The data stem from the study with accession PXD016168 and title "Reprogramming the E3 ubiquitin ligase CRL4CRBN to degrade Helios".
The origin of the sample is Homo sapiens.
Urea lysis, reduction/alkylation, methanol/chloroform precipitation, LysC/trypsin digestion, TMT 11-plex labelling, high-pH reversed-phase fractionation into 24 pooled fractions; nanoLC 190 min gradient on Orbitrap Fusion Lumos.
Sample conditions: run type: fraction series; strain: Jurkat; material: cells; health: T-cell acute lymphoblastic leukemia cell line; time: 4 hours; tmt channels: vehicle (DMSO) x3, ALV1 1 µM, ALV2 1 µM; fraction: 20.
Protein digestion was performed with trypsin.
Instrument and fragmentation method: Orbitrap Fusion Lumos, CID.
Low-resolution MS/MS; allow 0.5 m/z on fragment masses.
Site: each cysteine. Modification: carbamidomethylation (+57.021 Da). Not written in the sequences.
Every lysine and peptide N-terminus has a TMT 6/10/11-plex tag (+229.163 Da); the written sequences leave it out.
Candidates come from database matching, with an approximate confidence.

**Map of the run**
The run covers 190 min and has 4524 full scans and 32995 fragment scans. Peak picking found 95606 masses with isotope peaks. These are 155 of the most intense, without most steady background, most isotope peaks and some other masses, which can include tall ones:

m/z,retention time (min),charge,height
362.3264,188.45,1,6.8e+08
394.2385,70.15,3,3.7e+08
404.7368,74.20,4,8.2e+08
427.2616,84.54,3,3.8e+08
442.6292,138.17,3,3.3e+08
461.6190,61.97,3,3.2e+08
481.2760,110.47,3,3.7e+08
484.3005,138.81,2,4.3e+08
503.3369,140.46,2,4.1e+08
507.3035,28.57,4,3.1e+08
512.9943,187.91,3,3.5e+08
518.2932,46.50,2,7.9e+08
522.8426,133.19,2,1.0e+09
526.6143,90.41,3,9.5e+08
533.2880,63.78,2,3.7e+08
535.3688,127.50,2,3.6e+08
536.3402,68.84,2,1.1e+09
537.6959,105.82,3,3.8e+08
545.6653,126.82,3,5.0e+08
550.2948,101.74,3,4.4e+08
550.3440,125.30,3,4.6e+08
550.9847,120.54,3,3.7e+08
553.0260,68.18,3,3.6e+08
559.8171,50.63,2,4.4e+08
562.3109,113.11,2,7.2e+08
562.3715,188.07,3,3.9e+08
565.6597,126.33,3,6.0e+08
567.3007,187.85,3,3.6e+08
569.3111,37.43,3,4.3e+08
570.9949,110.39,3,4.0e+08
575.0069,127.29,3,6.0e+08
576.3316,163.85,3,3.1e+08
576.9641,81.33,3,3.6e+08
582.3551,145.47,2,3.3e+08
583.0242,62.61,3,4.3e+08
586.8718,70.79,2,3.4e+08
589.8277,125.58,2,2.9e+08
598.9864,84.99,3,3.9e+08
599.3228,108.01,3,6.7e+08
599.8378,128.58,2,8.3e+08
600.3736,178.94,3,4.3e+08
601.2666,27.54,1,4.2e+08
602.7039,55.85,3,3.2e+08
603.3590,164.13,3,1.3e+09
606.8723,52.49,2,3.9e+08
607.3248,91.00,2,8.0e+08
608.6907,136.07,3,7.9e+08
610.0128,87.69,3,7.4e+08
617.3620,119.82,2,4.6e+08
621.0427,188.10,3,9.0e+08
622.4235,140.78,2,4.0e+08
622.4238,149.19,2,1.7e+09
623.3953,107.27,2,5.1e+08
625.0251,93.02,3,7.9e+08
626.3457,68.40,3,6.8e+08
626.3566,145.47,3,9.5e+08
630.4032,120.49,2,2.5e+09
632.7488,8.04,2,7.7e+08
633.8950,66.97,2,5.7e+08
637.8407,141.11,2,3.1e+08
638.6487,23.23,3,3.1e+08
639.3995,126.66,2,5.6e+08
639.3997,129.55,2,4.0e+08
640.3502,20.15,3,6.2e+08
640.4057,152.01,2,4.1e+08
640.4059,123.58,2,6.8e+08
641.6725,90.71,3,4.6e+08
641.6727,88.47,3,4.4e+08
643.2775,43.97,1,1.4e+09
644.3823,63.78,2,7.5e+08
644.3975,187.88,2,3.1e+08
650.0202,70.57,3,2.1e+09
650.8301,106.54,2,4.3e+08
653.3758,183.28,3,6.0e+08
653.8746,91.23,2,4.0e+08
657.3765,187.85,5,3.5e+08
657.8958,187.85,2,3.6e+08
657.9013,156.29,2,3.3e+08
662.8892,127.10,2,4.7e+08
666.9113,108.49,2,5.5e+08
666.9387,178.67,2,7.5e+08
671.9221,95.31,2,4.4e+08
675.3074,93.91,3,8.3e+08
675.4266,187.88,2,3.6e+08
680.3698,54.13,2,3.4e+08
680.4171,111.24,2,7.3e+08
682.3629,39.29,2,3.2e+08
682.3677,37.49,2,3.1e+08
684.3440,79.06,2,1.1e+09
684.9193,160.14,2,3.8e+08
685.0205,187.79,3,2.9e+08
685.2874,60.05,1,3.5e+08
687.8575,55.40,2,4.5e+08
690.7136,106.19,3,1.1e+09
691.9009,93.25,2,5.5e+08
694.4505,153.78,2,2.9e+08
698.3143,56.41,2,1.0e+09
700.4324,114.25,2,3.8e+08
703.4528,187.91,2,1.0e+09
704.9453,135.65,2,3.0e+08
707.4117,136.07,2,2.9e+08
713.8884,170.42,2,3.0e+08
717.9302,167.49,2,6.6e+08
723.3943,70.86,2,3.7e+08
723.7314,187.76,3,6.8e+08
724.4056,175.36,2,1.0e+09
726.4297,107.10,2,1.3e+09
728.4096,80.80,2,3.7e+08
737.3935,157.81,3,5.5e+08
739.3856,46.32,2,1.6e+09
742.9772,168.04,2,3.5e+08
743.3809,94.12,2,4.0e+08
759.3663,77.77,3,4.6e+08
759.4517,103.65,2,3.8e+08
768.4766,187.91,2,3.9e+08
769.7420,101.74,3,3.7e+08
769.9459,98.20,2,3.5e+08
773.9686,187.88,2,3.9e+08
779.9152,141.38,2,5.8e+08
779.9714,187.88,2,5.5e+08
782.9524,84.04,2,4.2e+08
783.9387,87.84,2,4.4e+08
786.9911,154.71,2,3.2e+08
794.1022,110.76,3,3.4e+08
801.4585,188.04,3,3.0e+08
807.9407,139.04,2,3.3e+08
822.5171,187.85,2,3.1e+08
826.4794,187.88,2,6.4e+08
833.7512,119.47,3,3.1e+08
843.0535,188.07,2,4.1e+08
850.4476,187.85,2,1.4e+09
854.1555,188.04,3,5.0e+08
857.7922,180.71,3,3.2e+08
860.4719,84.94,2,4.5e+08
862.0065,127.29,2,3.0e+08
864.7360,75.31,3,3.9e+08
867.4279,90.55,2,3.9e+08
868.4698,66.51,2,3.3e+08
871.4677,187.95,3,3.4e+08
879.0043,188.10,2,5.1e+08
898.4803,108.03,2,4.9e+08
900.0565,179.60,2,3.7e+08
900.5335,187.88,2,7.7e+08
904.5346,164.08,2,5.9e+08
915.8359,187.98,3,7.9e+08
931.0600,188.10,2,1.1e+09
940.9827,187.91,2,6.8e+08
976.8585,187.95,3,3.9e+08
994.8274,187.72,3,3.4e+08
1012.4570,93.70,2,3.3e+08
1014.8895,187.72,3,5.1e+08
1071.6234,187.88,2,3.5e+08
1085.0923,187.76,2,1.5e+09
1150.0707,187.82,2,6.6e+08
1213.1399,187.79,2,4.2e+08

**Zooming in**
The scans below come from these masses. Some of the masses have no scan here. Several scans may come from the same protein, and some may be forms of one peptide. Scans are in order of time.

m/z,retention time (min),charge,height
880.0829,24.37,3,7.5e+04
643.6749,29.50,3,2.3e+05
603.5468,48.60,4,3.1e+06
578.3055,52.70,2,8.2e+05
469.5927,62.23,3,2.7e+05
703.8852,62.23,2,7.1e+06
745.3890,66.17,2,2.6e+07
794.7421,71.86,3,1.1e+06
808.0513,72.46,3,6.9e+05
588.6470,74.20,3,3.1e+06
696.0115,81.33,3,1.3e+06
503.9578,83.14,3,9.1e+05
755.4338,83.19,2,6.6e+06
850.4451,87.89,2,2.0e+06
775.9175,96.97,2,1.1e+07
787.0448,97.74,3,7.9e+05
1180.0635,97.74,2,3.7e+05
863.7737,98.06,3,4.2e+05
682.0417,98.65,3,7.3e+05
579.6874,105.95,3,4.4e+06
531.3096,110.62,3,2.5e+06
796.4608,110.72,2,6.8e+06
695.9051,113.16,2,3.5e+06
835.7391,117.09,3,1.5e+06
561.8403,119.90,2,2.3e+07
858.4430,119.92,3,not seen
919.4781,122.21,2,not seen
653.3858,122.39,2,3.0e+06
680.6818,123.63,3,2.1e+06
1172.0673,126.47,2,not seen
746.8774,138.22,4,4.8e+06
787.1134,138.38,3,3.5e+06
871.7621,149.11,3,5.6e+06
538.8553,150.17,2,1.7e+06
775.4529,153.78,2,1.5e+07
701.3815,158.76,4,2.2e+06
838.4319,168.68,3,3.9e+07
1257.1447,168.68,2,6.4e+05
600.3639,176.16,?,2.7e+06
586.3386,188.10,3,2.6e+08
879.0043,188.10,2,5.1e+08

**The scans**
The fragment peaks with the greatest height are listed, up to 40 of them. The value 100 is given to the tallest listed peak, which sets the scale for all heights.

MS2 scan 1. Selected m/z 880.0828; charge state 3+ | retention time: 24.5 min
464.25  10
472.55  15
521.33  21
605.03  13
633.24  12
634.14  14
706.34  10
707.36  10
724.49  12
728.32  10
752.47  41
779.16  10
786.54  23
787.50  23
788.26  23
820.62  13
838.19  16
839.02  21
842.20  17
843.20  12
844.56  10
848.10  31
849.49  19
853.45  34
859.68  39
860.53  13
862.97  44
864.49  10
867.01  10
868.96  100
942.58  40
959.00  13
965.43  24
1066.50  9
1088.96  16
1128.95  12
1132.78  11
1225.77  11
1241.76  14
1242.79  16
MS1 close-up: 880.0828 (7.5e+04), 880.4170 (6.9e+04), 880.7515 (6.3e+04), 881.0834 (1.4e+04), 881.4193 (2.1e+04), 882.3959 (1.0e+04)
Interpretation: QNEGQGVGEINM[+15.9949]ATSGNGQGSTTR
Posterior probability: 0.90
Source protein: Adenomatous polyposis coli protein (APC, P25054)
Peaks accounted for: y4 464.25, y5 521.33, y7 706.34, b5 786.54, b13²⁺ 787.50, y16²⁺ or y8 820.62, b14²⁺ 838.19, b7 942.58, b10 1241.76

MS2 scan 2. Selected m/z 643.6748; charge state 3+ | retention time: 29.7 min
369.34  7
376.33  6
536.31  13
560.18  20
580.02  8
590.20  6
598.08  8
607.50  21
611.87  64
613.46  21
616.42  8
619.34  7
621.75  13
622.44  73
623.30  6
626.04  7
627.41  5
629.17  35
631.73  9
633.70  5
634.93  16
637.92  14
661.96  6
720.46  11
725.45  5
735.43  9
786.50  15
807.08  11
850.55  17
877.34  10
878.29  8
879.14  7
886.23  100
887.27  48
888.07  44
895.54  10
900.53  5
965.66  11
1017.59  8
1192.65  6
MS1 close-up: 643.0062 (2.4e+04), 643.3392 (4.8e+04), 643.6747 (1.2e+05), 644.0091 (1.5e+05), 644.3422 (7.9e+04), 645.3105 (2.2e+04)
Interpretation: SYTRPTVCQACK
Posterior probability: 0.99
Source protein: Serine/threonine-protein kinase D2 (PRKD2, Q9BZL6)
Peaks accounted for: b4²⁺ 369.34, y1 376.33, y2 536.31, b8²⁺ 598.08, y3 607.50, prec-H2O³⁺ 637.92, b9²⁺ 661.96, b4-NH3 720.46, y10²⁺ 725.45, y4 735.43, y11²⁺ 807.08, y5-H2O 877.34, y5 895.54, b7-NH3 1017.59, y8 1192.65

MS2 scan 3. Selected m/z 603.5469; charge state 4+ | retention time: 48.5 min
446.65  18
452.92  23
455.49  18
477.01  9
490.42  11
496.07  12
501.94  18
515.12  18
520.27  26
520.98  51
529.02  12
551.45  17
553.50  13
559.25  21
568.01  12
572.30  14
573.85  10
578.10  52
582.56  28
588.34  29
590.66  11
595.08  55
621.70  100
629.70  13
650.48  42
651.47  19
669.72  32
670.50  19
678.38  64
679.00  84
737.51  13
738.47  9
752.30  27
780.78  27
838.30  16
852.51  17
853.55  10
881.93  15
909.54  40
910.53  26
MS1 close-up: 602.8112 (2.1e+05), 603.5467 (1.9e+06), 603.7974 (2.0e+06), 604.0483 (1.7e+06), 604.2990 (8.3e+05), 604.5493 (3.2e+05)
Interpretation: FSSVSDGFNSDSTSHHGGK
Posterior probability: 0.99
Source protein: Mediator of RNA polymerase II transcription subunit 13 (MED13, Q9UHV7)
Peaks accounted for: y7²⁺ 477.01, y3 490.42, b3 551.45, y9²⁺ 578.10, y10²⁺ 621.70, b10²⁺ 629.70, b4 650.48, b4 isotope 651.47, y11²⁺ 678.38, b5 737.51, y12²⁺ 752.30, y13²⁺ or b13²⁺ 780.78, y14²⁺ 838.30, b6 852.51, b6 isotope 853.55, b7 909.54, b7 isotope 910.53

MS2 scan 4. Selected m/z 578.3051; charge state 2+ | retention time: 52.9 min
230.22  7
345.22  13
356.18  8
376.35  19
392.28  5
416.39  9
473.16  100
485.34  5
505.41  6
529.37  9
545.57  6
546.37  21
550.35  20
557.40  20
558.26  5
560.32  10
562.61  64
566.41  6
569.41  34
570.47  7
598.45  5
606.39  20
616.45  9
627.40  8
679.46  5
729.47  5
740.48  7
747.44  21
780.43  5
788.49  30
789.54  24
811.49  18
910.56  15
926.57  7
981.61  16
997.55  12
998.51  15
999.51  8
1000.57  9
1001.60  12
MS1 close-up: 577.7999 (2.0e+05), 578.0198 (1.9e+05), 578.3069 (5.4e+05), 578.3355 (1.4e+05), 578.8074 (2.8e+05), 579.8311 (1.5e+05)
Interpretation: DAISMYAR
Posterior probability: 0.99
Source protein: Tetratricopeptide repeat protein 7A (TTC7A, Q9ULT0)
Peaks accounted for: b1 345.22, y3-NH3 392.28, b2 416.39, b3 529.37, prec-H2O²⁺ 569.41, b4-H2O 598.45, b4 616.45, y5 627.40, b5-H2O 729.47, y6 740.48, b5 747.44, y7 811.49, b6 910.56, b7 981.61

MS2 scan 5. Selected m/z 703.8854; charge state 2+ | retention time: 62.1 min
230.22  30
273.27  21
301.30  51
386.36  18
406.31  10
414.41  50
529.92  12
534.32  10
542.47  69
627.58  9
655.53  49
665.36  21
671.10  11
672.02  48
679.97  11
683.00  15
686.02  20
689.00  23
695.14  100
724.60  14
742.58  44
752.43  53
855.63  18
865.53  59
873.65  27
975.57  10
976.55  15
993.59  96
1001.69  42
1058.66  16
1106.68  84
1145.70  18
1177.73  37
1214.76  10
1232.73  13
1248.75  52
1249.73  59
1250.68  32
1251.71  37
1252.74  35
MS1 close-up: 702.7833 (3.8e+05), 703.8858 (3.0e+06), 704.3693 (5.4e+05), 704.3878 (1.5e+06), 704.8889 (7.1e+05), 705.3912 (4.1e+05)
Interpretation: AIQLSMQGSSR
Posterior probability: 0.99
Source protein: Ataxin-3 (ATXN3, P54252)
Peaks accounted for: a1 273.27, b1 301.30, a2 386.36, y4 406.31, b2 414.41, y5 534.32, b3 542.47, a4 627.58, b4 655.53, y6 665.36, prec-H2O²⁺ 695.14, b5-H2O 724.60, b5 742.58, y7 752.43, b6-H2O 855.63, y8 865.53, b6 873.65, y9-H2O 975.57, y9-NH3 976.55, y9 993.59, b7 1001.69, b8 1058.66, y10 1106.68, b9 1145.70, b10-H2O 1214.76, b10 1232.73

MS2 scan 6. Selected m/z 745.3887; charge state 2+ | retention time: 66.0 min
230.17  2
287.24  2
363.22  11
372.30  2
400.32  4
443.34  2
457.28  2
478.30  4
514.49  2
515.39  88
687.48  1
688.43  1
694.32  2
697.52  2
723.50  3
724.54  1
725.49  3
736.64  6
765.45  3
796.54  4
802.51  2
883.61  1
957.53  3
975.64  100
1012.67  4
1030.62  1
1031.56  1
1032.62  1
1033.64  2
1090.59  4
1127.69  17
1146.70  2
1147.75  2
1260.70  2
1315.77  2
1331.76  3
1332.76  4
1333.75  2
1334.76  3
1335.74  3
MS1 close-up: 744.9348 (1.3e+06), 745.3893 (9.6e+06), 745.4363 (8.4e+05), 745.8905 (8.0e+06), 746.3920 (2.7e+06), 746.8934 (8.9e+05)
Interpretation: GLDPLASEDTSR
Posterior probability: 0.99
Source protein: Outer kinetochore KNL1 complex subunit ZWINT (ZWINT, O95229)
Peaks accounted for: b1 287.24, y3 363.22, a2 372.30, b2 400.32, y4 478.30, b3 515.39, b5 725.49, prec-H2O²⁺ 736.64, y7 765.45, b6 796.54, b7 883.61, y9-H2O 957.53, y9 975.64, b8 1012.67, y10 1090.59, b9 1127.69, b11 1315.77

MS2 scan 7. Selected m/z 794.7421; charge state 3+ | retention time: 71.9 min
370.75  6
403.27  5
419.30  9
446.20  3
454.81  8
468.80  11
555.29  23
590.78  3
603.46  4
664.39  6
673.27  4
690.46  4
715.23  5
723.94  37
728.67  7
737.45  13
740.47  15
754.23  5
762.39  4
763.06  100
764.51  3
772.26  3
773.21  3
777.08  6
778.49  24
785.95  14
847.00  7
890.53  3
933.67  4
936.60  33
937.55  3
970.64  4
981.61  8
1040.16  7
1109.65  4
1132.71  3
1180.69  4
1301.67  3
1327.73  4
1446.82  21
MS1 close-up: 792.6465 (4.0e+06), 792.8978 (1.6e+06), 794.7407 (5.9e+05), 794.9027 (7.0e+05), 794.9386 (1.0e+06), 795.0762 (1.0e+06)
Interpretation: PGQNNPVPVSETNESSIVER
Posterior probability: 0.90
Source protein: Adenomatous polyposis coli protein (APC, P25054)
Peaks accounted for: y3 403.27, b6²⁺ 419.30, b7²⁺ 468.80, y5 603.46, y6 690.46, y13²⁺ 723.94, b5 740.47, y14-H2O²⁺ 764.51, b14²⁺ 847.00, b15²⁺ 890.53, y8 933.67, b7 936.60, b7 isotope 937.55, b17-H2O²⁺ 981.61, b18²⁺ 1040.16, b9 1132.71, y13 1446.82

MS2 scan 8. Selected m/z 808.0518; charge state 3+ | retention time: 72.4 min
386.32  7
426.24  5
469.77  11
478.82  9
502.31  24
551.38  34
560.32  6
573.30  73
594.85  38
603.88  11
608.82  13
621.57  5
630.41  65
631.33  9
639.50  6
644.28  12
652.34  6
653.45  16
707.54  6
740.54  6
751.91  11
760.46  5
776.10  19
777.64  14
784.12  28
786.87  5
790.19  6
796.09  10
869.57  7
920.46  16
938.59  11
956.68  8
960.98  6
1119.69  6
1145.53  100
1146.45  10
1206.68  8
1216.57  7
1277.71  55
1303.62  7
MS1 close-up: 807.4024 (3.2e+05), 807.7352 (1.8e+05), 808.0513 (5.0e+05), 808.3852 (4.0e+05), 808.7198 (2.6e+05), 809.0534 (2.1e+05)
Interpretation: GVPAVSESYSAPGACEEPTER
Posterior probability: 0.99
Source protein: F-box only protein 34 (FBXO34, Q9NWN3)
Peaks accounted for: b2 386.32, b8²⁺ 478.82, y4 502.31, b9²⁺ 560.32, y10²⁺ 573.30, b10-H2O²⁺ 594.85, b10²⁺ 603.88, y11²⁺ 608.82, b11-H2O²⁺ 630.41, y5 631.33, b11²⁺ 639.50, y12²⁺ 652.34, b5 653.45, b13-H2O²⁺ 707.54, b6 740.54, b14²⁺ 751.91, y6 760.46, y14²⁺ 777.64, b7 869.57, y7 920.46, b8-H2O 938.59, b8 956.68, b17²⁺ 960.98, b9 1119.69, y10 1145.53, y10 isotope 1146.45, b10 1206.68, y11 1216.57, b11 1277.71, y12 1303.62

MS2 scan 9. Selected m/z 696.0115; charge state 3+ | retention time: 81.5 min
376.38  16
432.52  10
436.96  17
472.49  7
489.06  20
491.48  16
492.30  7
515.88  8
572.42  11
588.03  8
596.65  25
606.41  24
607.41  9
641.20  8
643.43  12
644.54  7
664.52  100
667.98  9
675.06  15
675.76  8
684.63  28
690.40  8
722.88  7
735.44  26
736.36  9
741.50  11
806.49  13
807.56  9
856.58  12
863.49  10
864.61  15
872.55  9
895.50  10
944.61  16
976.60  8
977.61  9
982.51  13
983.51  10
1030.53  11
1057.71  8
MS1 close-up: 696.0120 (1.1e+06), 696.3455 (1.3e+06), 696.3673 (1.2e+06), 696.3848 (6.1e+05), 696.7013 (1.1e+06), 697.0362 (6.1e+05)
Interpretation: N[+0.9840]NIAYGLQSCEDDK
Posterior probability: 0.50
Close rivals: NN[+0.9840]IAYGLQSCEDDK - 0.45
Source protein: Antigen peptide transporter 2 (TAP2, Q03519)
Peaks accounted for (first sequence): y1 376.38, b7²⁺ 489.06, y2 491.48, b3 572.42, b9²⁺ 596.65, y3 606.41, y3 isotope 607.41, y9²⁺ 641.20, b4 643.43, prec-H2O³⁺ 690.40, y4 735.44, y4 isotope 736.36, b5 806.49, b6 863.49, y5 895.50, b7 976.60, y6 982.51, y6 isotope 983.51

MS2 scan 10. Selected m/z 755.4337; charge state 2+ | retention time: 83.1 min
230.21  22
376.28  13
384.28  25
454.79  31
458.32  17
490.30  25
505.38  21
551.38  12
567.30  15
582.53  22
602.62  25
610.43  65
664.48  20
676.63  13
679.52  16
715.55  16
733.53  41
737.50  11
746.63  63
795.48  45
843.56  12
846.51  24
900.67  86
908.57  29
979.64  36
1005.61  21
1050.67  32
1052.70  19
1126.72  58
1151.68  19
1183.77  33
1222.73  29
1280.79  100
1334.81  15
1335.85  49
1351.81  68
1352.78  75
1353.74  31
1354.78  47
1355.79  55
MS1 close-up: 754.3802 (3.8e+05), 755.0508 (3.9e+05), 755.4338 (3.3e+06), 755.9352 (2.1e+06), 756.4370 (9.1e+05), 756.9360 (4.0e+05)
Interpretation: PGPEGQLAATALR
Posterior probability: 0.99
Source protein: Rho guanine nucleotide exchange factor 1 (ARHGEF1, Q92888)
Peaks accounted for: b2 384.28, a4 582.53, y6 602.62, b4 610.43, y7 715.55, prec-H2O²⁺ 746.63, b6 795.48, y8 843.56, y9 900.67, b7 908.57, b8 979.64, b9 1050.67, y11 1126.72, b10 1151.68, y12 1183.77, b11 1222.73, b12 1335.85

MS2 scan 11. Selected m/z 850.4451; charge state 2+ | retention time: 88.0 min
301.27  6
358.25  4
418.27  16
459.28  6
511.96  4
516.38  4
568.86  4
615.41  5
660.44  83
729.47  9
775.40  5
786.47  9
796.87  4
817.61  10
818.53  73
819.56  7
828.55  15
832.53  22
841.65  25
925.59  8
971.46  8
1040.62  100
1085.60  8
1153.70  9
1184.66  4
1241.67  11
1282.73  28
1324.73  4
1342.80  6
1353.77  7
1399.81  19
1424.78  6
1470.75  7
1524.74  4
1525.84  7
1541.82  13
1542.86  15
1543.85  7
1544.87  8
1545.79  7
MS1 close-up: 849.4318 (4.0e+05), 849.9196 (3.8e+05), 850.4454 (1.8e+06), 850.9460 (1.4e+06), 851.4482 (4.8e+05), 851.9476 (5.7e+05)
Interpretation: AGTGVD[-18.0106]NVDLEAATR
Posterior probability: 0.90
Source protein: D-3-phosphoglycerate dehydrogenase (PHGDH, O43175)
Peaks accounted for: b1 301.27, b2 358.25, y4 418.27, b3 459.28, b4 516.38, b5 615.41, y6 660.44, y7 775.40, prec-H2O²⁺ 841.65, b8 925.59, y9-NH3 971.46, b9 1040.62, y10 1085.60, b10 1153.70, y11 1184.66, y12 1241.67, b11 1282.73, y13-H2O 1324.73, y13 1342.80, b12 1353.77, y14 1399.81, b13 1424.78, b14 1525.84

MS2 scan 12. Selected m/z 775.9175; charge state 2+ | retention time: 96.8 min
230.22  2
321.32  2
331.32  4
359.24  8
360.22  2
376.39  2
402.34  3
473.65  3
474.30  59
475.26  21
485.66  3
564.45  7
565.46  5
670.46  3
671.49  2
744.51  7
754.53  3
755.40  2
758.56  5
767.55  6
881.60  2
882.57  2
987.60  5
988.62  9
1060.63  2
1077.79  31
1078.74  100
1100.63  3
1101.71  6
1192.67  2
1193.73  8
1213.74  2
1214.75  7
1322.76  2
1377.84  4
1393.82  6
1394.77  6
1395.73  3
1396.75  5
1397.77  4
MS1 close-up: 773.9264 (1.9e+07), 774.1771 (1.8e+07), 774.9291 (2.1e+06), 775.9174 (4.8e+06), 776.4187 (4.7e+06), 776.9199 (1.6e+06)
Interpretation: EDPVSTELIYR
Posterior probability: 0.99
Source protein: Unconventional myosin-VIIb (MYO7B, Q6PIF6)
Peaks accounted for: y2-NH3 321.32, a1 331.32, b1 359.24, b1 isotope 360.22, b2 474.30, b2 isotope 475.26, y4 564.45, b4 670.46, y7 881.60, b7 987.60, y9-NH3 1060.63, y9 1077.79, b8 1100.63, y10 1192.67, b9 1213.74

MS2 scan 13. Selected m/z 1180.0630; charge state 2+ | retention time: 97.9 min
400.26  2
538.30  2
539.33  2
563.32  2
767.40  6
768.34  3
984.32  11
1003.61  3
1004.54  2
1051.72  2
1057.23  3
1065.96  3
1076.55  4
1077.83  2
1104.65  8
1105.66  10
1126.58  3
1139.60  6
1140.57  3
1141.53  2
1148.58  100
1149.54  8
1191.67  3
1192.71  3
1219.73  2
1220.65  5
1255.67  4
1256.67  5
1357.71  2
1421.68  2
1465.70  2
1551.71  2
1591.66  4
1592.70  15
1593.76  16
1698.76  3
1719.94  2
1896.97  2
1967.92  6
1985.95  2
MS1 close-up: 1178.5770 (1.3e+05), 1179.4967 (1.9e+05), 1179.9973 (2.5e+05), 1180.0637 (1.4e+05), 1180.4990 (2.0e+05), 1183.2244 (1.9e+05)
Interpretation: GIYVM[+15.9949]ESDDTPVTESDLSR
Posterior probability: 0.90
Source protein: Calmodulin-regulated spectrin-associated protein 1 (CAMSAP1, Q5T5Y3)
Peaks accounted for: b2 400.26, b3 563.32, y9 1003.61, y9 isotope 1004.54, y10 1104.65, y11 1219.73, b9 1255.67, y13 1421.68, b16-NH3 1967.92

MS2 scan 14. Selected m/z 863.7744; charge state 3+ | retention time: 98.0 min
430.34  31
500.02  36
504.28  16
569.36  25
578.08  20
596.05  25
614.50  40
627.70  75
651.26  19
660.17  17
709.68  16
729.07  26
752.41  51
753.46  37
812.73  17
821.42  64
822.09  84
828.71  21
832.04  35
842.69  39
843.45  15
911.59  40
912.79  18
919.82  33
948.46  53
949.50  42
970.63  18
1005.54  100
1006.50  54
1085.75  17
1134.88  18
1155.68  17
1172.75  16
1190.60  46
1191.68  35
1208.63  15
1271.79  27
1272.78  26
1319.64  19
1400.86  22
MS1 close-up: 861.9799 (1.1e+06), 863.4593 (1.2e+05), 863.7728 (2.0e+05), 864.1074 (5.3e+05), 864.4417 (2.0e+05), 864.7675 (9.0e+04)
Interpretation: SLPSPSLSSSVQGQGPVTM[+15.9949]EAER
Posterior probability: 0.99
Source protein: Src-like-adapter 2 (SLA2, Q9H6Q3)
Peaks accounted for: b2 430.34, b8²⁺ 500.02, y4 504.28, y11²⁺ 596.05, b4 614.50, b11-H2O²⁺ 627.70, y5 651.26, y12²⁺ 660.17, y13²⁺ 709.68, b13²⁺ 729.07, y6 752.41, b15-H2O²⁺ 812.73, b15²⁺ 821.42, b7 911.59, b7 isotope 912.79, b17²⁺ 919.82, y8 948.46, y9 1005.54, y9 isotope 1006.50, b9 1085.75, b21-H2O²⁺ 1134.88, b10-NH3 1155.68, b10 1172.75, y11 1190.60, y11 isotope 1191.68, b11 1271.79, b11 isotope 1272.78

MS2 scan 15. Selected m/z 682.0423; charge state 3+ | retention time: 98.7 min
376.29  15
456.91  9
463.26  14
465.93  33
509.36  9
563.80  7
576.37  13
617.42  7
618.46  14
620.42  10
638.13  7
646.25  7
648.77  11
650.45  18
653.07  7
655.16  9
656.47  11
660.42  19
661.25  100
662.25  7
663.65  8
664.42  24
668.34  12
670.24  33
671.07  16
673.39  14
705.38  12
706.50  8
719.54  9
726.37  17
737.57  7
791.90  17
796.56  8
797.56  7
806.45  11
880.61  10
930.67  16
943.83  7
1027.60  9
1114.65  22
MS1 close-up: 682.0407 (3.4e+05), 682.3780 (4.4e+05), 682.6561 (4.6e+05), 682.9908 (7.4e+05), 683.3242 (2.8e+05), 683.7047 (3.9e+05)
Interpretation: IAQDPSSVSPGGTGGQK
Posterior probability: 0.80
Source protein: Autophagy-related protein 9B (ATG9B, Q674R7), if the peptide is right
Peaks accounted for: y1 376.29, y8-H2O²⁺ 456.91, y8²⁺ 465.93, y9²⁺ 509.36, y4 618.46, y12²⁺ 646.25, b12²⁺ 663.65, y5 719.54, b5-NH3 737.57, y8 930.67, b8 1027.60, b9 1114.65

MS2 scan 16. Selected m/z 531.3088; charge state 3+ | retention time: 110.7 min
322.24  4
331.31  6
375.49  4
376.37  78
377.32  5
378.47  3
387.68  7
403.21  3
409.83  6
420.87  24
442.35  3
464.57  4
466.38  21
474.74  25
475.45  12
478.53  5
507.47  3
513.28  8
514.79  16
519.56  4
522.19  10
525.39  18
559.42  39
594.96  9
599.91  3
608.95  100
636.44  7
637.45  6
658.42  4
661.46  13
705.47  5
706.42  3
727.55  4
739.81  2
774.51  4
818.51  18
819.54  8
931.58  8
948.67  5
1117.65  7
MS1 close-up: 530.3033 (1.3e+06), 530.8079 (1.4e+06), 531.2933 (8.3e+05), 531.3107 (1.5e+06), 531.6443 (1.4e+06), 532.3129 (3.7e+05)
Interpretation: VLSECIEGVK
Posterior probability: 0.99
Source protein: Probable helicase with zinc finger domain (HELZ, P42694)
Peaks accounted for: y4²⁺ 331.31, y1 376.37, y1 isotope 377.32, b5²⁺ 409.83, b2 442.35, b6²⁺ 466.38, y2 475.45, prec-H2O³⁺ 525.39, b8²⁺ 559.42, b9-H2O²⁺ 599.91, b9²⁺ 608.95, b4 658.42, y4 661.46, y5 774.51, b5 818.51, b5 isotope 819.54, b6 931.58, b8 1117.65

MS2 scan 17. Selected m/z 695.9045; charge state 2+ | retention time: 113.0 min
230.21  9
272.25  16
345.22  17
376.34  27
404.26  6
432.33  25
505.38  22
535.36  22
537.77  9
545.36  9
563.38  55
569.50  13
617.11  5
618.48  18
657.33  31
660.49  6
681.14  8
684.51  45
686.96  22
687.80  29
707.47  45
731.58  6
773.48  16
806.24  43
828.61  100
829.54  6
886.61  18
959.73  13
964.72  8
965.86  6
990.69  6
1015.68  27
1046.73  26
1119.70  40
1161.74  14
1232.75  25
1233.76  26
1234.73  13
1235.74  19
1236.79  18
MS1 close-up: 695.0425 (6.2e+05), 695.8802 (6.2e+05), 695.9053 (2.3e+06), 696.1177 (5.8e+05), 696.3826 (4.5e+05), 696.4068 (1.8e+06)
Interpretation: DSMPLLEK
Posterior probability: 0.99
Source protein: Tetratricopeptide repeat protein 7A (TTC7A, Q9ULT0)
Peaks accounted for: b1 345.22, y1 376.34, a2 404.26, b2 432.33, y2 505.38, a3 535.36, b3-H2O 545.36, b3 563.38, y3 618.48, b4 660.49, prec-H2O²⁺ 686.96, prec-NH3²⁺ 687.80, y4 731.58, b5 773.48, y5 828.61, y5 isotope 829.54, b6 886.61, y6 959.73, b7 1015.68, y7 1046.73

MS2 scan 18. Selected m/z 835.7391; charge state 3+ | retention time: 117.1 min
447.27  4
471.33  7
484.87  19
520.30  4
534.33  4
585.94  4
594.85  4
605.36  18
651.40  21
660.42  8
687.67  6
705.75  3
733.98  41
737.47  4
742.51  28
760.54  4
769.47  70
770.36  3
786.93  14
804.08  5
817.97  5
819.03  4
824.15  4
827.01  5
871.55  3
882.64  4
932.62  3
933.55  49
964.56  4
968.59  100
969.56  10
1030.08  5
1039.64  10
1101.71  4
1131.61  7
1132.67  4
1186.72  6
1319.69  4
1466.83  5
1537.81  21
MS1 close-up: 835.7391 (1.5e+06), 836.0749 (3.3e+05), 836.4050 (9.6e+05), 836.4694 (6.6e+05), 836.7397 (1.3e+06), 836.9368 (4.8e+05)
Interpretation: SAM[+15.9949]DSPVPASMFAPEPSSPGAAR
Posterior probability: 0.90
Source protein: GTP-binding protein 1 (GTPBP1, O00178)
Peaks accounted for: y5 471.33, y10²⁺ 484.87, y11²⁺ 520.30, b11-H2O²⁺ 651.40, b11²⁺ 660.42, b12²⁺ 733.98, b5 737.47, y8 742.51, b13-H2O²⁺ 760.54, b13²⁺ 769.47, y16²⁺ 786.93, b14²⁺ 817.97, y9 871.55, b15²⁺ 882.64, b7 933.55, y10 968.59, y10 isotope 969.56, y11 1039.64, b9 1101.71, y12 1186.72, b11 1319.69, b12 1466.83, b13 1537.81

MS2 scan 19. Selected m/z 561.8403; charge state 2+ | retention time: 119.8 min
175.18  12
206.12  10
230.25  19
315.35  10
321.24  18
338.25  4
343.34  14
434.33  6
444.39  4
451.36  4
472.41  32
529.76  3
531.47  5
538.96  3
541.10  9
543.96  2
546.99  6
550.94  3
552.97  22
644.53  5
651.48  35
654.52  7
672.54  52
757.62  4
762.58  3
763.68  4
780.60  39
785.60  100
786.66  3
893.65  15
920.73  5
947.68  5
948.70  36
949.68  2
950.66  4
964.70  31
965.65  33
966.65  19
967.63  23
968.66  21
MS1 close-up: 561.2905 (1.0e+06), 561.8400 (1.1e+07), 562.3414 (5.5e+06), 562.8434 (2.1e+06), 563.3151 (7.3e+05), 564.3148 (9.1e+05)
Interpretation: IESLLYR
Posterior probability: 0.95
Source protein: Probable helicase with zinc finger domain (HELZ, P42694)
Peaks accounted for: y1 175.18, a1 315.35, y2-NH3 321.24, y2 338.25, b1 343.34, y3-NH3 434.33, a2 444.39, y3 451.36, b2 472.41, a3 531.47, prec-H2O²⁺ 552.97, a4 644.53, y5 651.48, b4-H2O 654.52, b4 672.54, a5 757.62, y6-H2O 762.58, y6 780.60, b5 785.60, b5 isotope 786.66, a6 920.73, b6 948.70, b6 isotope 949.68

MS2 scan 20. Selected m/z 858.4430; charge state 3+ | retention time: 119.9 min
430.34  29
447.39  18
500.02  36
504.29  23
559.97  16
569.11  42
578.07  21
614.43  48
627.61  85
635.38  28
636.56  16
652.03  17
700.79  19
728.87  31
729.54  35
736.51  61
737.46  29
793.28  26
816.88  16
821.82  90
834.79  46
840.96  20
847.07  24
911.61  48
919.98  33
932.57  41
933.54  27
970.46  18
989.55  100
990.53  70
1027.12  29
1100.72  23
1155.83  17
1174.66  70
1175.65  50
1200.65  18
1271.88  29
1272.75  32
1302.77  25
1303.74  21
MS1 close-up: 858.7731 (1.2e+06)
Relative to scan 14, the neutral mass is about 15.99 Da lighter. The peaks in common include that scan's b2, b4, b7, b11, b13²⁺, b15²⁺, b17²⁺ and y4. Moved by the same mass: scan 14's y5 to 635.38, y6 to 736.51, y8 to 932.57, y9 to 989.55, y11 to 1174.66.
Interpretation: SLPSPSLSSSVQGQGPVTMEAER
Posterior probability: 0.90
Source protein: Src-like-adapter 2 (SLA2, Q9H6Q3)
Peaks accounted for: b2 430.34, y4 504.29, b4 614.43, b11-H2O²⁺ 627.61, y5 635.38, y12²⁺ 652.03, b12²⁺ 700.79, b13²⁺ 728.87, y6 736.51, y6 isotope 737.46, b14²⁺ 793.28, b15²⁺ 821.82, b7 911.61, b17²⁺ 919.98, y8 932.57, y8 isotope 933.54, b18²⁺ 970.46, y9 989.55, y9 isotope 990.53, y11 1174.66, y11 isotope 1175.65, b11 1271.88, y12 1302.77, y12 isotope 1303.74

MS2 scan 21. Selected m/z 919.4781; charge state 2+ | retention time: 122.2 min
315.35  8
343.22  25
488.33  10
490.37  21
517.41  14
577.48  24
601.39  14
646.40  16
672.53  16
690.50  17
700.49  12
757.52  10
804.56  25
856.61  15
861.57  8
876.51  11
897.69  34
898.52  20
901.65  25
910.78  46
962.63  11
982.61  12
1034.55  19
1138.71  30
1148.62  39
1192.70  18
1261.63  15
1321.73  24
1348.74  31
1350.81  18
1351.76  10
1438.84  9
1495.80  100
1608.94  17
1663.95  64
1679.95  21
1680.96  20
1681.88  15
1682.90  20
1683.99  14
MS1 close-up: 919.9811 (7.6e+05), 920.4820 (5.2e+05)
Interpretation: IFSINGTTEENLDR
Posterior probability: 0.99
Source protein: Syntaxin-binding protein 3 (STXBP3, O00186)
Peaks accounted for: a1 315.35, b1 343.22, b2 490.37, y4 517.41, b3 577.48, y5 646.40, b4-H2O 672.53, b4 690.50, b5 804.56, b6 861.57, y7 876.51, prec-H2O²⁺ 910.78, b7 962.63, y9 1034.55, y10 1148.62, b9 1192.70, y11 1261.63, b10 1321.73, y12 1348.74, y13 1495.80, b13 1663.95

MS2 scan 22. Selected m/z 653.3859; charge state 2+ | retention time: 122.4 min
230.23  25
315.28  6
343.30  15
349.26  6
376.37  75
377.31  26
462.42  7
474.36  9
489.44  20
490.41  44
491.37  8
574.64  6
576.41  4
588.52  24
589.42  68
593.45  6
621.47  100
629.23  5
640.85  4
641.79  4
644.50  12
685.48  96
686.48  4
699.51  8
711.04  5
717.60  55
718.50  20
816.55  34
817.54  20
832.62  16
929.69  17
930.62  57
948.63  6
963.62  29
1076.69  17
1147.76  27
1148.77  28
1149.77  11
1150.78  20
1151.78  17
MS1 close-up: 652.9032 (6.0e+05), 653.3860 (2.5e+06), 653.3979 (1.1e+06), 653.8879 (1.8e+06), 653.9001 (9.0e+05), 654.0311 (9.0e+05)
Interpretation: FIMPPDK
Posterior probability: 0.99
Source protein: E3 ubiquitin-protein ligase Hakai (CBLL1, Q75N03)
Peaks accounted for: y4²⁺ 343.30, a1 349.26, y1 376.37, b1 377.31, a2 462.42, y2-NH3 474.36, b2 490.41, y2 491.37, y3 588.52, a3 593.45, b3 621.47, prec-H2O²⁺ 644.50, y4 685.48, y4 isotope 686.48, y5 816.55, y5 isotope 817.54, y6 929.69, b6 930.62

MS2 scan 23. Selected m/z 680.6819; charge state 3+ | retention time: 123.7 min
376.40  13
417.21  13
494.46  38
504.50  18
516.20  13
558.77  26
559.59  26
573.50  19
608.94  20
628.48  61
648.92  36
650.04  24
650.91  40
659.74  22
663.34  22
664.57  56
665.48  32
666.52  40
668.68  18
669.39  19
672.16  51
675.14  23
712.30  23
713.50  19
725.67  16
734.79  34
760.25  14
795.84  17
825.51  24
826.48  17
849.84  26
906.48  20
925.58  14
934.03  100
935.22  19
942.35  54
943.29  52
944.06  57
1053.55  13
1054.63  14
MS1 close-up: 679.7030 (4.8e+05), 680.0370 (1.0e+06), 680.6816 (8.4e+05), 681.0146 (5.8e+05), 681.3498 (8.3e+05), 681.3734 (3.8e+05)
Interpretation: LTEREEEVITCFER
Posterior probability: 0.50
Source protein: Tetratricopeptide repeat protein 7A (TTC7A, Q9ULT0), if the peptide is right
Peaks accounted for: b6²⁺ 494.46, b7²⁺ 558.77, b3 573.50, y5 712.30, y11²⁺ 734.79, b11²⁺ 795.84, y6 825.51, y13²⁺ 849.84, y8 1053.55

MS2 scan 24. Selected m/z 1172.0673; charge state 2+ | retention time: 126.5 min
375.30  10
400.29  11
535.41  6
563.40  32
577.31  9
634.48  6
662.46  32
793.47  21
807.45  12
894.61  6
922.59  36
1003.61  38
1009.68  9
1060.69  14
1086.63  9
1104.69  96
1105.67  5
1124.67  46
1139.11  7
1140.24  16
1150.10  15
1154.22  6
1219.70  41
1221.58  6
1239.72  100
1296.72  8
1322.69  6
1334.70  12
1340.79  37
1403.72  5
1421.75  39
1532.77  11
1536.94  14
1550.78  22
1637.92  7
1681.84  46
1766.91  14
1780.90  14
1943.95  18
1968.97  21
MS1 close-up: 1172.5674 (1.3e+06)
Compared with scan 13, this peptide measures about 15.99 Da lighter. The peaks in common include scan 13's b2, b3, y9, y10, y11 and y13. Moved by the same mass: that scan's b9 to 1239.72.
Interpretation: GIYVMESDDTPVTESDLSR
Posterior probability: 0.99
Source protein: Calmodulin-regulated spectrin-associated protein 1 (CAMSAP1, Q5T5Y3)
Peaks accounted for: y3 375.30, b2 400.29, a3 535.41, b3 563.40, y5 577.31, a4 634.48, b4 662.46, b5 793.47, y7 807.45, a6 894.61, b6 922.59, y9 1003.61, b7 1009.68, y10-H2O 1086.63, y10 1104.69, y10 isotope 1105.67, b8 1124.67, y11 1219.70, b9-H2O 1221.58, b9 1239.72, b10-H2O 1322.69, y12 1334.70, b10 1340.79, y13-H2O 1403.72, y13 1421.75, y14-H2O 1532.77, b12 1536.94, y14 1550.78, b13 1637.92, y15 1681.84, b14 1766.91, y16 1780.90, y17 1943.95, b16 1968.97

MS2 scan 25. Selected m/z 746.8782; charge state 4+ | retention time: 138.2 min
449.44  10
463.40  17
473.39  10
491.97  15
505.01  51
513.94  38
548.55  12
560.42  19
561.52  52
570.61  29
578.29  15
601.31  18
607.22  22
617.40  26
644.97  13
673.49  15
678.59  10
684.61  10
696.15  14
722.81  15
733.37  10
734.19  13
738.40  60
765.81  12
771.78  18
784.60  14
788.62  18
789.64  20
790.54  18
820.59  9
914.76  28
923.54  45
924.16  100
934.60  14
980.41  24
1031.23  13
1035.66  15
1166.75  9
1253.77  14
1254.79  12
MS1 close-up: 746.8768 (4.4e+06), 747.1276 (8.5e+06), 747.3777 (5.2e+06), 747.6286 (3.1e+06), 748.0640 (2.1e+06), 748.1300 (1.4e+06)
Interpretation: QGSDGNHTIPASSLHSMTNFISGLQR
Posterior probability: 0.99
Source protein: E3 ubiquitin-protein ligase RFWD3 (RFWD3, Q6PCD5)
Peaks accounted for: b7²⁺ 463.40, y4 473.39, b8²⁺ 513.94, y5 560.42, b9²⁺ 570.61, b16³⁺ 607.22, b4 617.40, y6 673.49, b18³⁺ 684.61, y12²⁺ 696.15, y7 820.59, y17²⁺ 923.54, y8 934.60, y18²⁺ 980.41, y9 1035.66, y10 1166.75, y11 1253.77, y11 isotope 1254.79

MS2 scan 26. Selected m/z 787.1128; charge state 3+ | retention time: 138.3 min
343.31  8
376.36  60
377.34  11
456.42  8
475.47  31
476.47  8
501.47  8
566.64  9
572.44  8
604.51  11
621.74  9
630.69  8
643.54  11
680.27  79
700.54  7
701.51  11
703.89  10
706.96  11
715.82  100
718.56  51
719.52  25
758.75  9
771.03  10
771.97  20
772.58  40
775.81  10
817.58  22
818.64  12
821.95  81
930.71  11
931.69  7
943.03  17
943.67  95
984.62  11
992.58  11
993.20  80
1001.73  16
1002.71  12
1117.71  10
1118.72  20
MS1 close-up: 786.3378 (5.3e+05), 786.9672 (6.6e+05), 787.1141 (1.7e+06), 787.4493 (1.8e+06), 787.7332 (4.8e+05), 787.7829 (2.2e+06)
Interpretation: SLAAAGSGTDAQVALVNEVK
Posterior probability: 0.99
Source protein: E3 ubiquitin-protein ligase HUWE1 (HUWE1, Q7Z6Z7)
Peaks accounted for: y1 376.36, y1 isotope 377.34, y2 475.47, y2 isotope 476.47, b3 501.47, b11²⁺ 566.64, b4 572.44, y3 604.51, b12²⁺ 630.69, b5 643.54, b13²⁺ 680.27, y4-NH3 701.51, b14²⁺ 715.82, y4 718.56, y4 isotope 719.52, y12²⁺ 758.75, b15²⁺ 771.97, y5 817.58, y5 isotope 818.64, b16²⁺ 821.95, y6 930.71, y6 isotope 931.69, b18²⁺ 943.03, b19²⁺ 992.58, y7 1001.73, y7 isotope 1002.71

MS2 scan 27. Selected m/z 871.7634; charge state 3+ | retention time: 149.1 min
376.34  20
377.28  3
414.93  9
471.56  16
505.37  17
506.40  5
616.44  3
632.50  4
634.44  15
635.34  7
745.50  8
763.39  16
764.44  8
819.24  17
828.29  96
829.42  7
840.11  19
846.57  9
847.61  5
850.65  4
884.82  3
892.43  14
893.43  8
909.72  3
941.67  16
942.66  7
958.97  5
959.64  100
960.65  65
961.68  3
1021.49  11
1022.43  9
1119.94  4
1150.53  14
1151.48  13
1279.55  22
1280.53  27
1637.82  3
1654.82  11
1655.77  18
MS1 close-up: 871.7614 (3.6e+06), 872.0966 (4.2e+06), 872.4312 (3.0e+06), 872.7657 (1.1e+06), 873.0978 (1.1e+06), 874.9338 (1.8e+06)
Interpretation: DLSSLTIPYEEDEEEEEK
Posterior probability: 0.99
Source protein: Src kinase-associated phosphoprotein 1 (SKAP1, Q86WV1)
Peaks accounted for: y1 376.34, y1 isotope 377.28, y2 505.37, y2 isotope 506.40, y3-H2O 616.44, b4 632.50, y3 634.44, y3 isotope 635.34, y4 763.39, y4 isotope 764.44, y11-H2O²⁺ or y11-NH3²⁺ 819.24, y11²⁺ 828.29, b6 846.57, b6 isotope 847.61, y12²⁺ 884.82, y5 892.43, y5 isotope 893.43, b7-H2O 941.67, b7-H2O isotope 942.66, b7 959.64, b7 isotope 960.65, y6 1021.49, y6 isotope 1022.43, y11-NH3 1637.82, y11 1654.82

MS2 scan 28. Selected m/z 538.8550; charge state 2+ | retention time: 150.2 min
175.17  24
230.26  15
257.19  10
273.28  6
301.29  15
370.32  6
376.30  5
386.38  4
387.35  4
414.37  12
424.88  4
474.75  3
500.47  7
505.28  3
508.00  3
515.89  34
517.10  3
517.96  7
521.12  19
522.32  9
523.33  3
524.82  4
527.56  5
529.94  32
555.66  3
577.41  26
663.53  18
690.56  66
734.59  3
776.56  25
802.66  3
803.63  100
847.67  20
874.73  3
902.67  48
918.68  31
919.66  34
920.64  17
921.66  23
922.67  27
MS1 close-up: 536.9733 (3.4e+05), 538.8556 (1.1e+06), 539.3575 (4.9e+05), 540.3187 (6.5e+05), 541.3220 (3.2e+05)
Interpretation: ALYLLVR
Posterior probability: 0.99
Source protein: Antigen peptide transporter 2 (TAP2, Q03519)
Peaks accounted for: y1 175.17, y2-NH3 257.19, a1 273.28, b1 301.29, y3-NH3 370.32, a2 386.38, y3 387.35, b2 414.37, y4 500.47, prec-H2O²⁺ 529.94, b3 577.41, y5 663.53, b4 690.56, y6 776.56, b5 803.63, a6 874.73, b6 902.67

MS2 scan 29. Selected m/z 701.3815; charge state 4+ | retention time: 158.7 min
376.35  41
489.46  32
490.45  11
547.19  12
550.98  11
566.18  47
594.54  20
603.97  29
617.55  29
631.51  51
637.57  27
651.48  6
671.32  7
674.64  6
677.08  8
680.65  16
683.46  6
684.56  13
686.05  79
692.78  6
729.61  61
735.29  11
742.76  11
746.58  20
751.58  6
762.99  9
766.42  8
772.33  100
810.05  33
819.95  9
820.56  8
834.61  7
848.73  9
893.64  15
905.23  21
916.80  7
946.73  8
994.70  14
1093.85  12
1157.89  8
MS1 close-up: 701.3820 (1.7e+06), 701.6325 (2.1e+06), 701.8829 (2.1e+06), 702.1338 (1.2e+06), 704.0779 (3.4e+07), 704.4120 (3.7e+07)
Interpretation: FIALCHENSSLHGITFEQIK
Posterior probability: 0.99
Source protein: Probable helicase with zinc finger domain (HELZ, P42694)
Peaks accounted for: y1 376.35, y2 489.46, b12³⁺ 547.19, b7²⁺ 550.98, b13³⁺ 566.18, b14³⁺ 603.97, y3 617.55, b15³⁺ 637.57, b4 674.64, b10-H2O²⁺ 686.05, y4 746.58, b19³⁺ 810.05, b12²⁺ 819.95, b5 834.61, b13²⁺ 848.73, y5 893.64, b14²⁺ 905.23, y14²⁺ 916.80, b15-H2O²⁺ 946.73, y6 994.70, b17²⁺ 1093.85, b18²⁺ 1157.89

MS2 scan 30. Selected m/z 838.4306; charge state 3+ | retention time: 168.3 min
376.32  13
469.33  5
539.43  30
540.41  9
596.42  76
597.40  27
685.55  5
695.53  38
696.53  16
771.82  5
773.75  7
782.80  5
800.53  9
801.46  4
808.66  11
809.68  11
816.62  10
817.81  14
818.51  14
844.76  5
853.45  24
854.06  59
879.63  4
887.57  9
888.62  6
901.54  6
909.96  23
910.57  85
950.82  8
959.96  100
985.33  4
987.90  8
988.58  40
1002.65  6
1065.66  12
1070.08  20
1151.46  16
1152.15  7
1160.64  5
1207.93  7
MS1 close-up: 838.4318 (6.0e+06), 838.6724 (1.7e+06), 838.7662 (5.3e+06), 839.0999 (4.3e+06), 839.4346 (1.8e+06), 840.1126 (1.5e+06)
Interpretation: IDNLMADGTCQDAAIVGYK
Posterior probability: 0.99
Source protein: Profilin-1 (PFN1, P07737)
Peaks accounted for: y1 376.32, y2 539.43, y2 isotope 540.41, y3 596.42, b4 685.55, y4 695.53, y4 isotope 696.53, y5 808.66, b5 816.62, b13²⁺ 817.81, b14²⁺ 853.45, y6 879.63, b6 887.57, b6 isotope 888.62, b15²⁺ 909.96, b16-H2O²⁺ or y7 950.82, b16²⁺ 959.96, b7 1002.65, y8 1065.66, b9 1160.64

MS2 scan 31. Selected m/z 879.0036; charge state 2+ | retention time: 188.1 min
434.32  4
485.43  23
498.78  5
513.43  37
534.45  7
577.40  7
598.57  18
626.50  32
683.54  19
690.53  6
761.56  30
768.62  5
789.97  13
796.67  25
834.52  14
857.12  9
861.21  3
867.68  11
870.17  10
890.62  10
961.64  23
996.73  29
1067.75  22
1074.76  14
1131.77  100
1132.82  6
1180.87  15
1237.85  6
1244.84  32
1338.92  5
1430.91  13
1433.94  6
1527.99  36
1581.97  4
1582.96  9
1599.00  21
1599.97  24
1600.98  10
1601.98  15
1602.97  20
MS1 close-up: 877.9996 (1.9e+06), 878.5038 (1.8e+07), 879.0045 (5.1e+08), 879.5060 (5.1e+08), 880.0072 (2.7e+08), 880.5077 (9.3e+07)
Interpretation: PWIGLAEALGTLMR
Posterior probability: 0.99
Source protein: D-3-phosphoglycerate dehydrogenase (PHGDH, O43175)
Peaks accounted for: a2 485.43, b2 513.43, y5 577.40, a3 598.57, b3 626.50, b4 683.54, y6 690.53, y7 761.56, a5 768.62, b5 796.67, b6 867.68, prec-H2O²⁺ 870.17, y8 890.62, y9 961.64, b7 996.73, b8 1067.75, y10 1074.76, y11 1131.77, y11 isotope 1132.82, b9 1180.87, b10 1237.85, y12 1244.84, b11 1338.92, y13 1430.91, b12-H2O 1433.94, b13 1582.96

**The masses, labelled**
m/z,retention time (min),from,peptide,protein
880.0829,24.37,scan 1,QNEGQGVGEINM[+15.9949]ATSGNGQGSTTR,APC
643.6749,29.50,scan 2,SYTRPTVCQACK,PRKD2
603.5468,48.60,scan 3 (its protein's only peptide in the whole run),FSSVSDGFNSDSTSHHGGK,MED13 (rests on one peptide)
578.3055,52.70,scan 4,DAISMYAR,TTC7A
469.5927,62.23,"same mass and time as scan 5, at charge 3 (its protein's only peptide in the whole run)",AIQLSMQGSSR,ATXN3 (rests on one peptide)
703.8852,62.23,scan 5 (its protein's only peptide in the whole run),AIQLSMQGSSR,ATXN3 (rests on one peptide)
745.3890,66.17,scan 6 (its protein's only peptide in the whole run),GLDPLASEDTSR,ZWINT (rests on one peptide)
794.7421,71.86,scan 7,PGQNNPVPVSETNESSIVER,APC
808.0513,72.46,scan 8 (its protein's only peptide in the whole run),GVPAVSESYSAPGACEEPTER,FBXO34 (rests on one peptide)
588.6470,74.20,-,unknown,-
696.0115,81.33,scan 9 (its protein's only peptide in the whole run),N[+0.9840]NIAYGLQSCEDDK (site uncertain),TAP2 (rests on one peptide)
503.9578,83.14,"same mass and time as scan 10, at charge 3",PGPEGQLAATALR,ARHGEF1
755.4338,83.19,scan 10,PGPEGQLAATALR,ARHGEF1
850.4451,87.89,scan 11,AGTGVD[-18.0106]NVDLEAATR,PHGDH
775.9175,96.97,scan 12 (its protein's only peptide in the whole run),EDPVSTELIYR,MYO7B (rests on one peptide)
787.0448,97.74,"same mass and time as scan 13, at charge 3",GIYVM[+15.9949]ESDDTPVTESDLSR,CAMSAP1
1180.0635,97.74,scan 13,GIYVM[+15.9949]ESDDTPVTESDLSR,CAMSAP1
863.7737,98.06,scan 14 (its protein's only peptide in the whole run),SLPSPSLSSSVQGQGPVTM[+15.9949]EAER,SLA2 (rests on one peptide)
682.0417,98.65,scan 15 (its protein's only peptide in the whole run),IAQDPSSVSPGGTGGQK (uncertain),"ATG9B, if the peptide is right (rests on one peptide)"
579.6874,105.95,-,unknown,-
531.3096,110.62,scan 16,VLSECIEGVK,HELZ
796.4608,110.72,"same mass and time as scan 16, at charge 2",VLSECIEGVK,HELZ
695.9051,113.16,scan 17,DSMPLLEK,TTC7A
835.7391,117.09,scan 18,SAM[+15.9949]DSPVPASMFAPEPSSPGAAR,GTPBP1
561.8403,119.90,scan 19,IESLLYR,HELZ
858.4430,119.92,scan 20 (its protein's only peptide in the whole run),SLPSPSLSSSVQGQGPVTMEAER,SLA2 (rests on one peptide)
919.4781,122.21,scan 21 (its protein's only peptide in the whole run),IFSINGTTEENLDR,STXBP3 (rests on one peptide)
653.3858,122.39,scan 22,FIMPPDK,CBLL1
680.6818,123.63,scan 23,LTEREEEVITCFER (uncertain),"TTC7A, if the peptide is right"
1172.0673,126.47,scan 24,GIYVMESDDTPVTESDLSR,CAMSAP1
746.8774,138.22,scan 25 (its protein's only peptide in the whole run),QGSDGNHTIPASSLHSMTNFISGLQR,RFWD3 (rests on one peptide)
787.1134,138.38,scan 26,SLAAAGSGTDAQVALVNEVK,HUWE1
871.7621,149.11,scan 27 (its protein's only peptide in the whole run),DLSSLTIPYEEDEEEEEK,SKAP1 (rests on one peptide)
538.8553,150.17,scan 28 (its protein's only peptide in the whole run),ALYLLVR,TAP2 (rests on one peptide)
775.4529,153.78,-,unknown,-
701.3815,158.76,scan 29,FIALCHENSSLHGITFEQIK,HELZ
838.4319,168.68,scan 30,IDNLMADGTCQDAAIVGYK,PFN1
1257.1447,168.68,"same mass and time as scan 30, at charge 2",IDNLMADGTCQDAAIVGYK,PFN1
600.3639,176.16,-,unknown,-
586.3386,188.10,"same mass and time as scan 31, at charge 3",PWIGLAEALGTLMR,PHGDH
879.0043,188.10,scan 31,PWIGLAEALGTLMR,PHGDH

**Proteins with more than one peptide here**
- Scans 1 and 7: 2 peptides of Adenomatous polyposis coli protein (APC, P25054). These scans cover residues 260-283 and 2740-2759 of its 2843 residues.
- Scans 4 and 17: 2 peptides of Tetratricopeptide repeat protein 7A (TTC7A, Q9ULT0). These scans cover residues 87-94 and 139-146 of its 858 residues. Scan 23 may belong here too.
- Scans 9 and 28: 2 peptides of Antigen peptide transporter 2 (TAP2, Q03519). These scans cover residues 374-380 and 562-575 of its 686 residues.
- Scans 11 and 31: 2 peptides of D-3-phosphoglycerate dehydrogenase (PHGDH, O43175). These scans cover residues 76-90 and 331-344 of its 533 residues.
- Scans 16, 19 and 29: 3 peptides of Probable helicase with zinc finger domain (HELZ, P42694). These scans cover residues 57-63, 252-261 and 1067-1086 of its 1942 residues.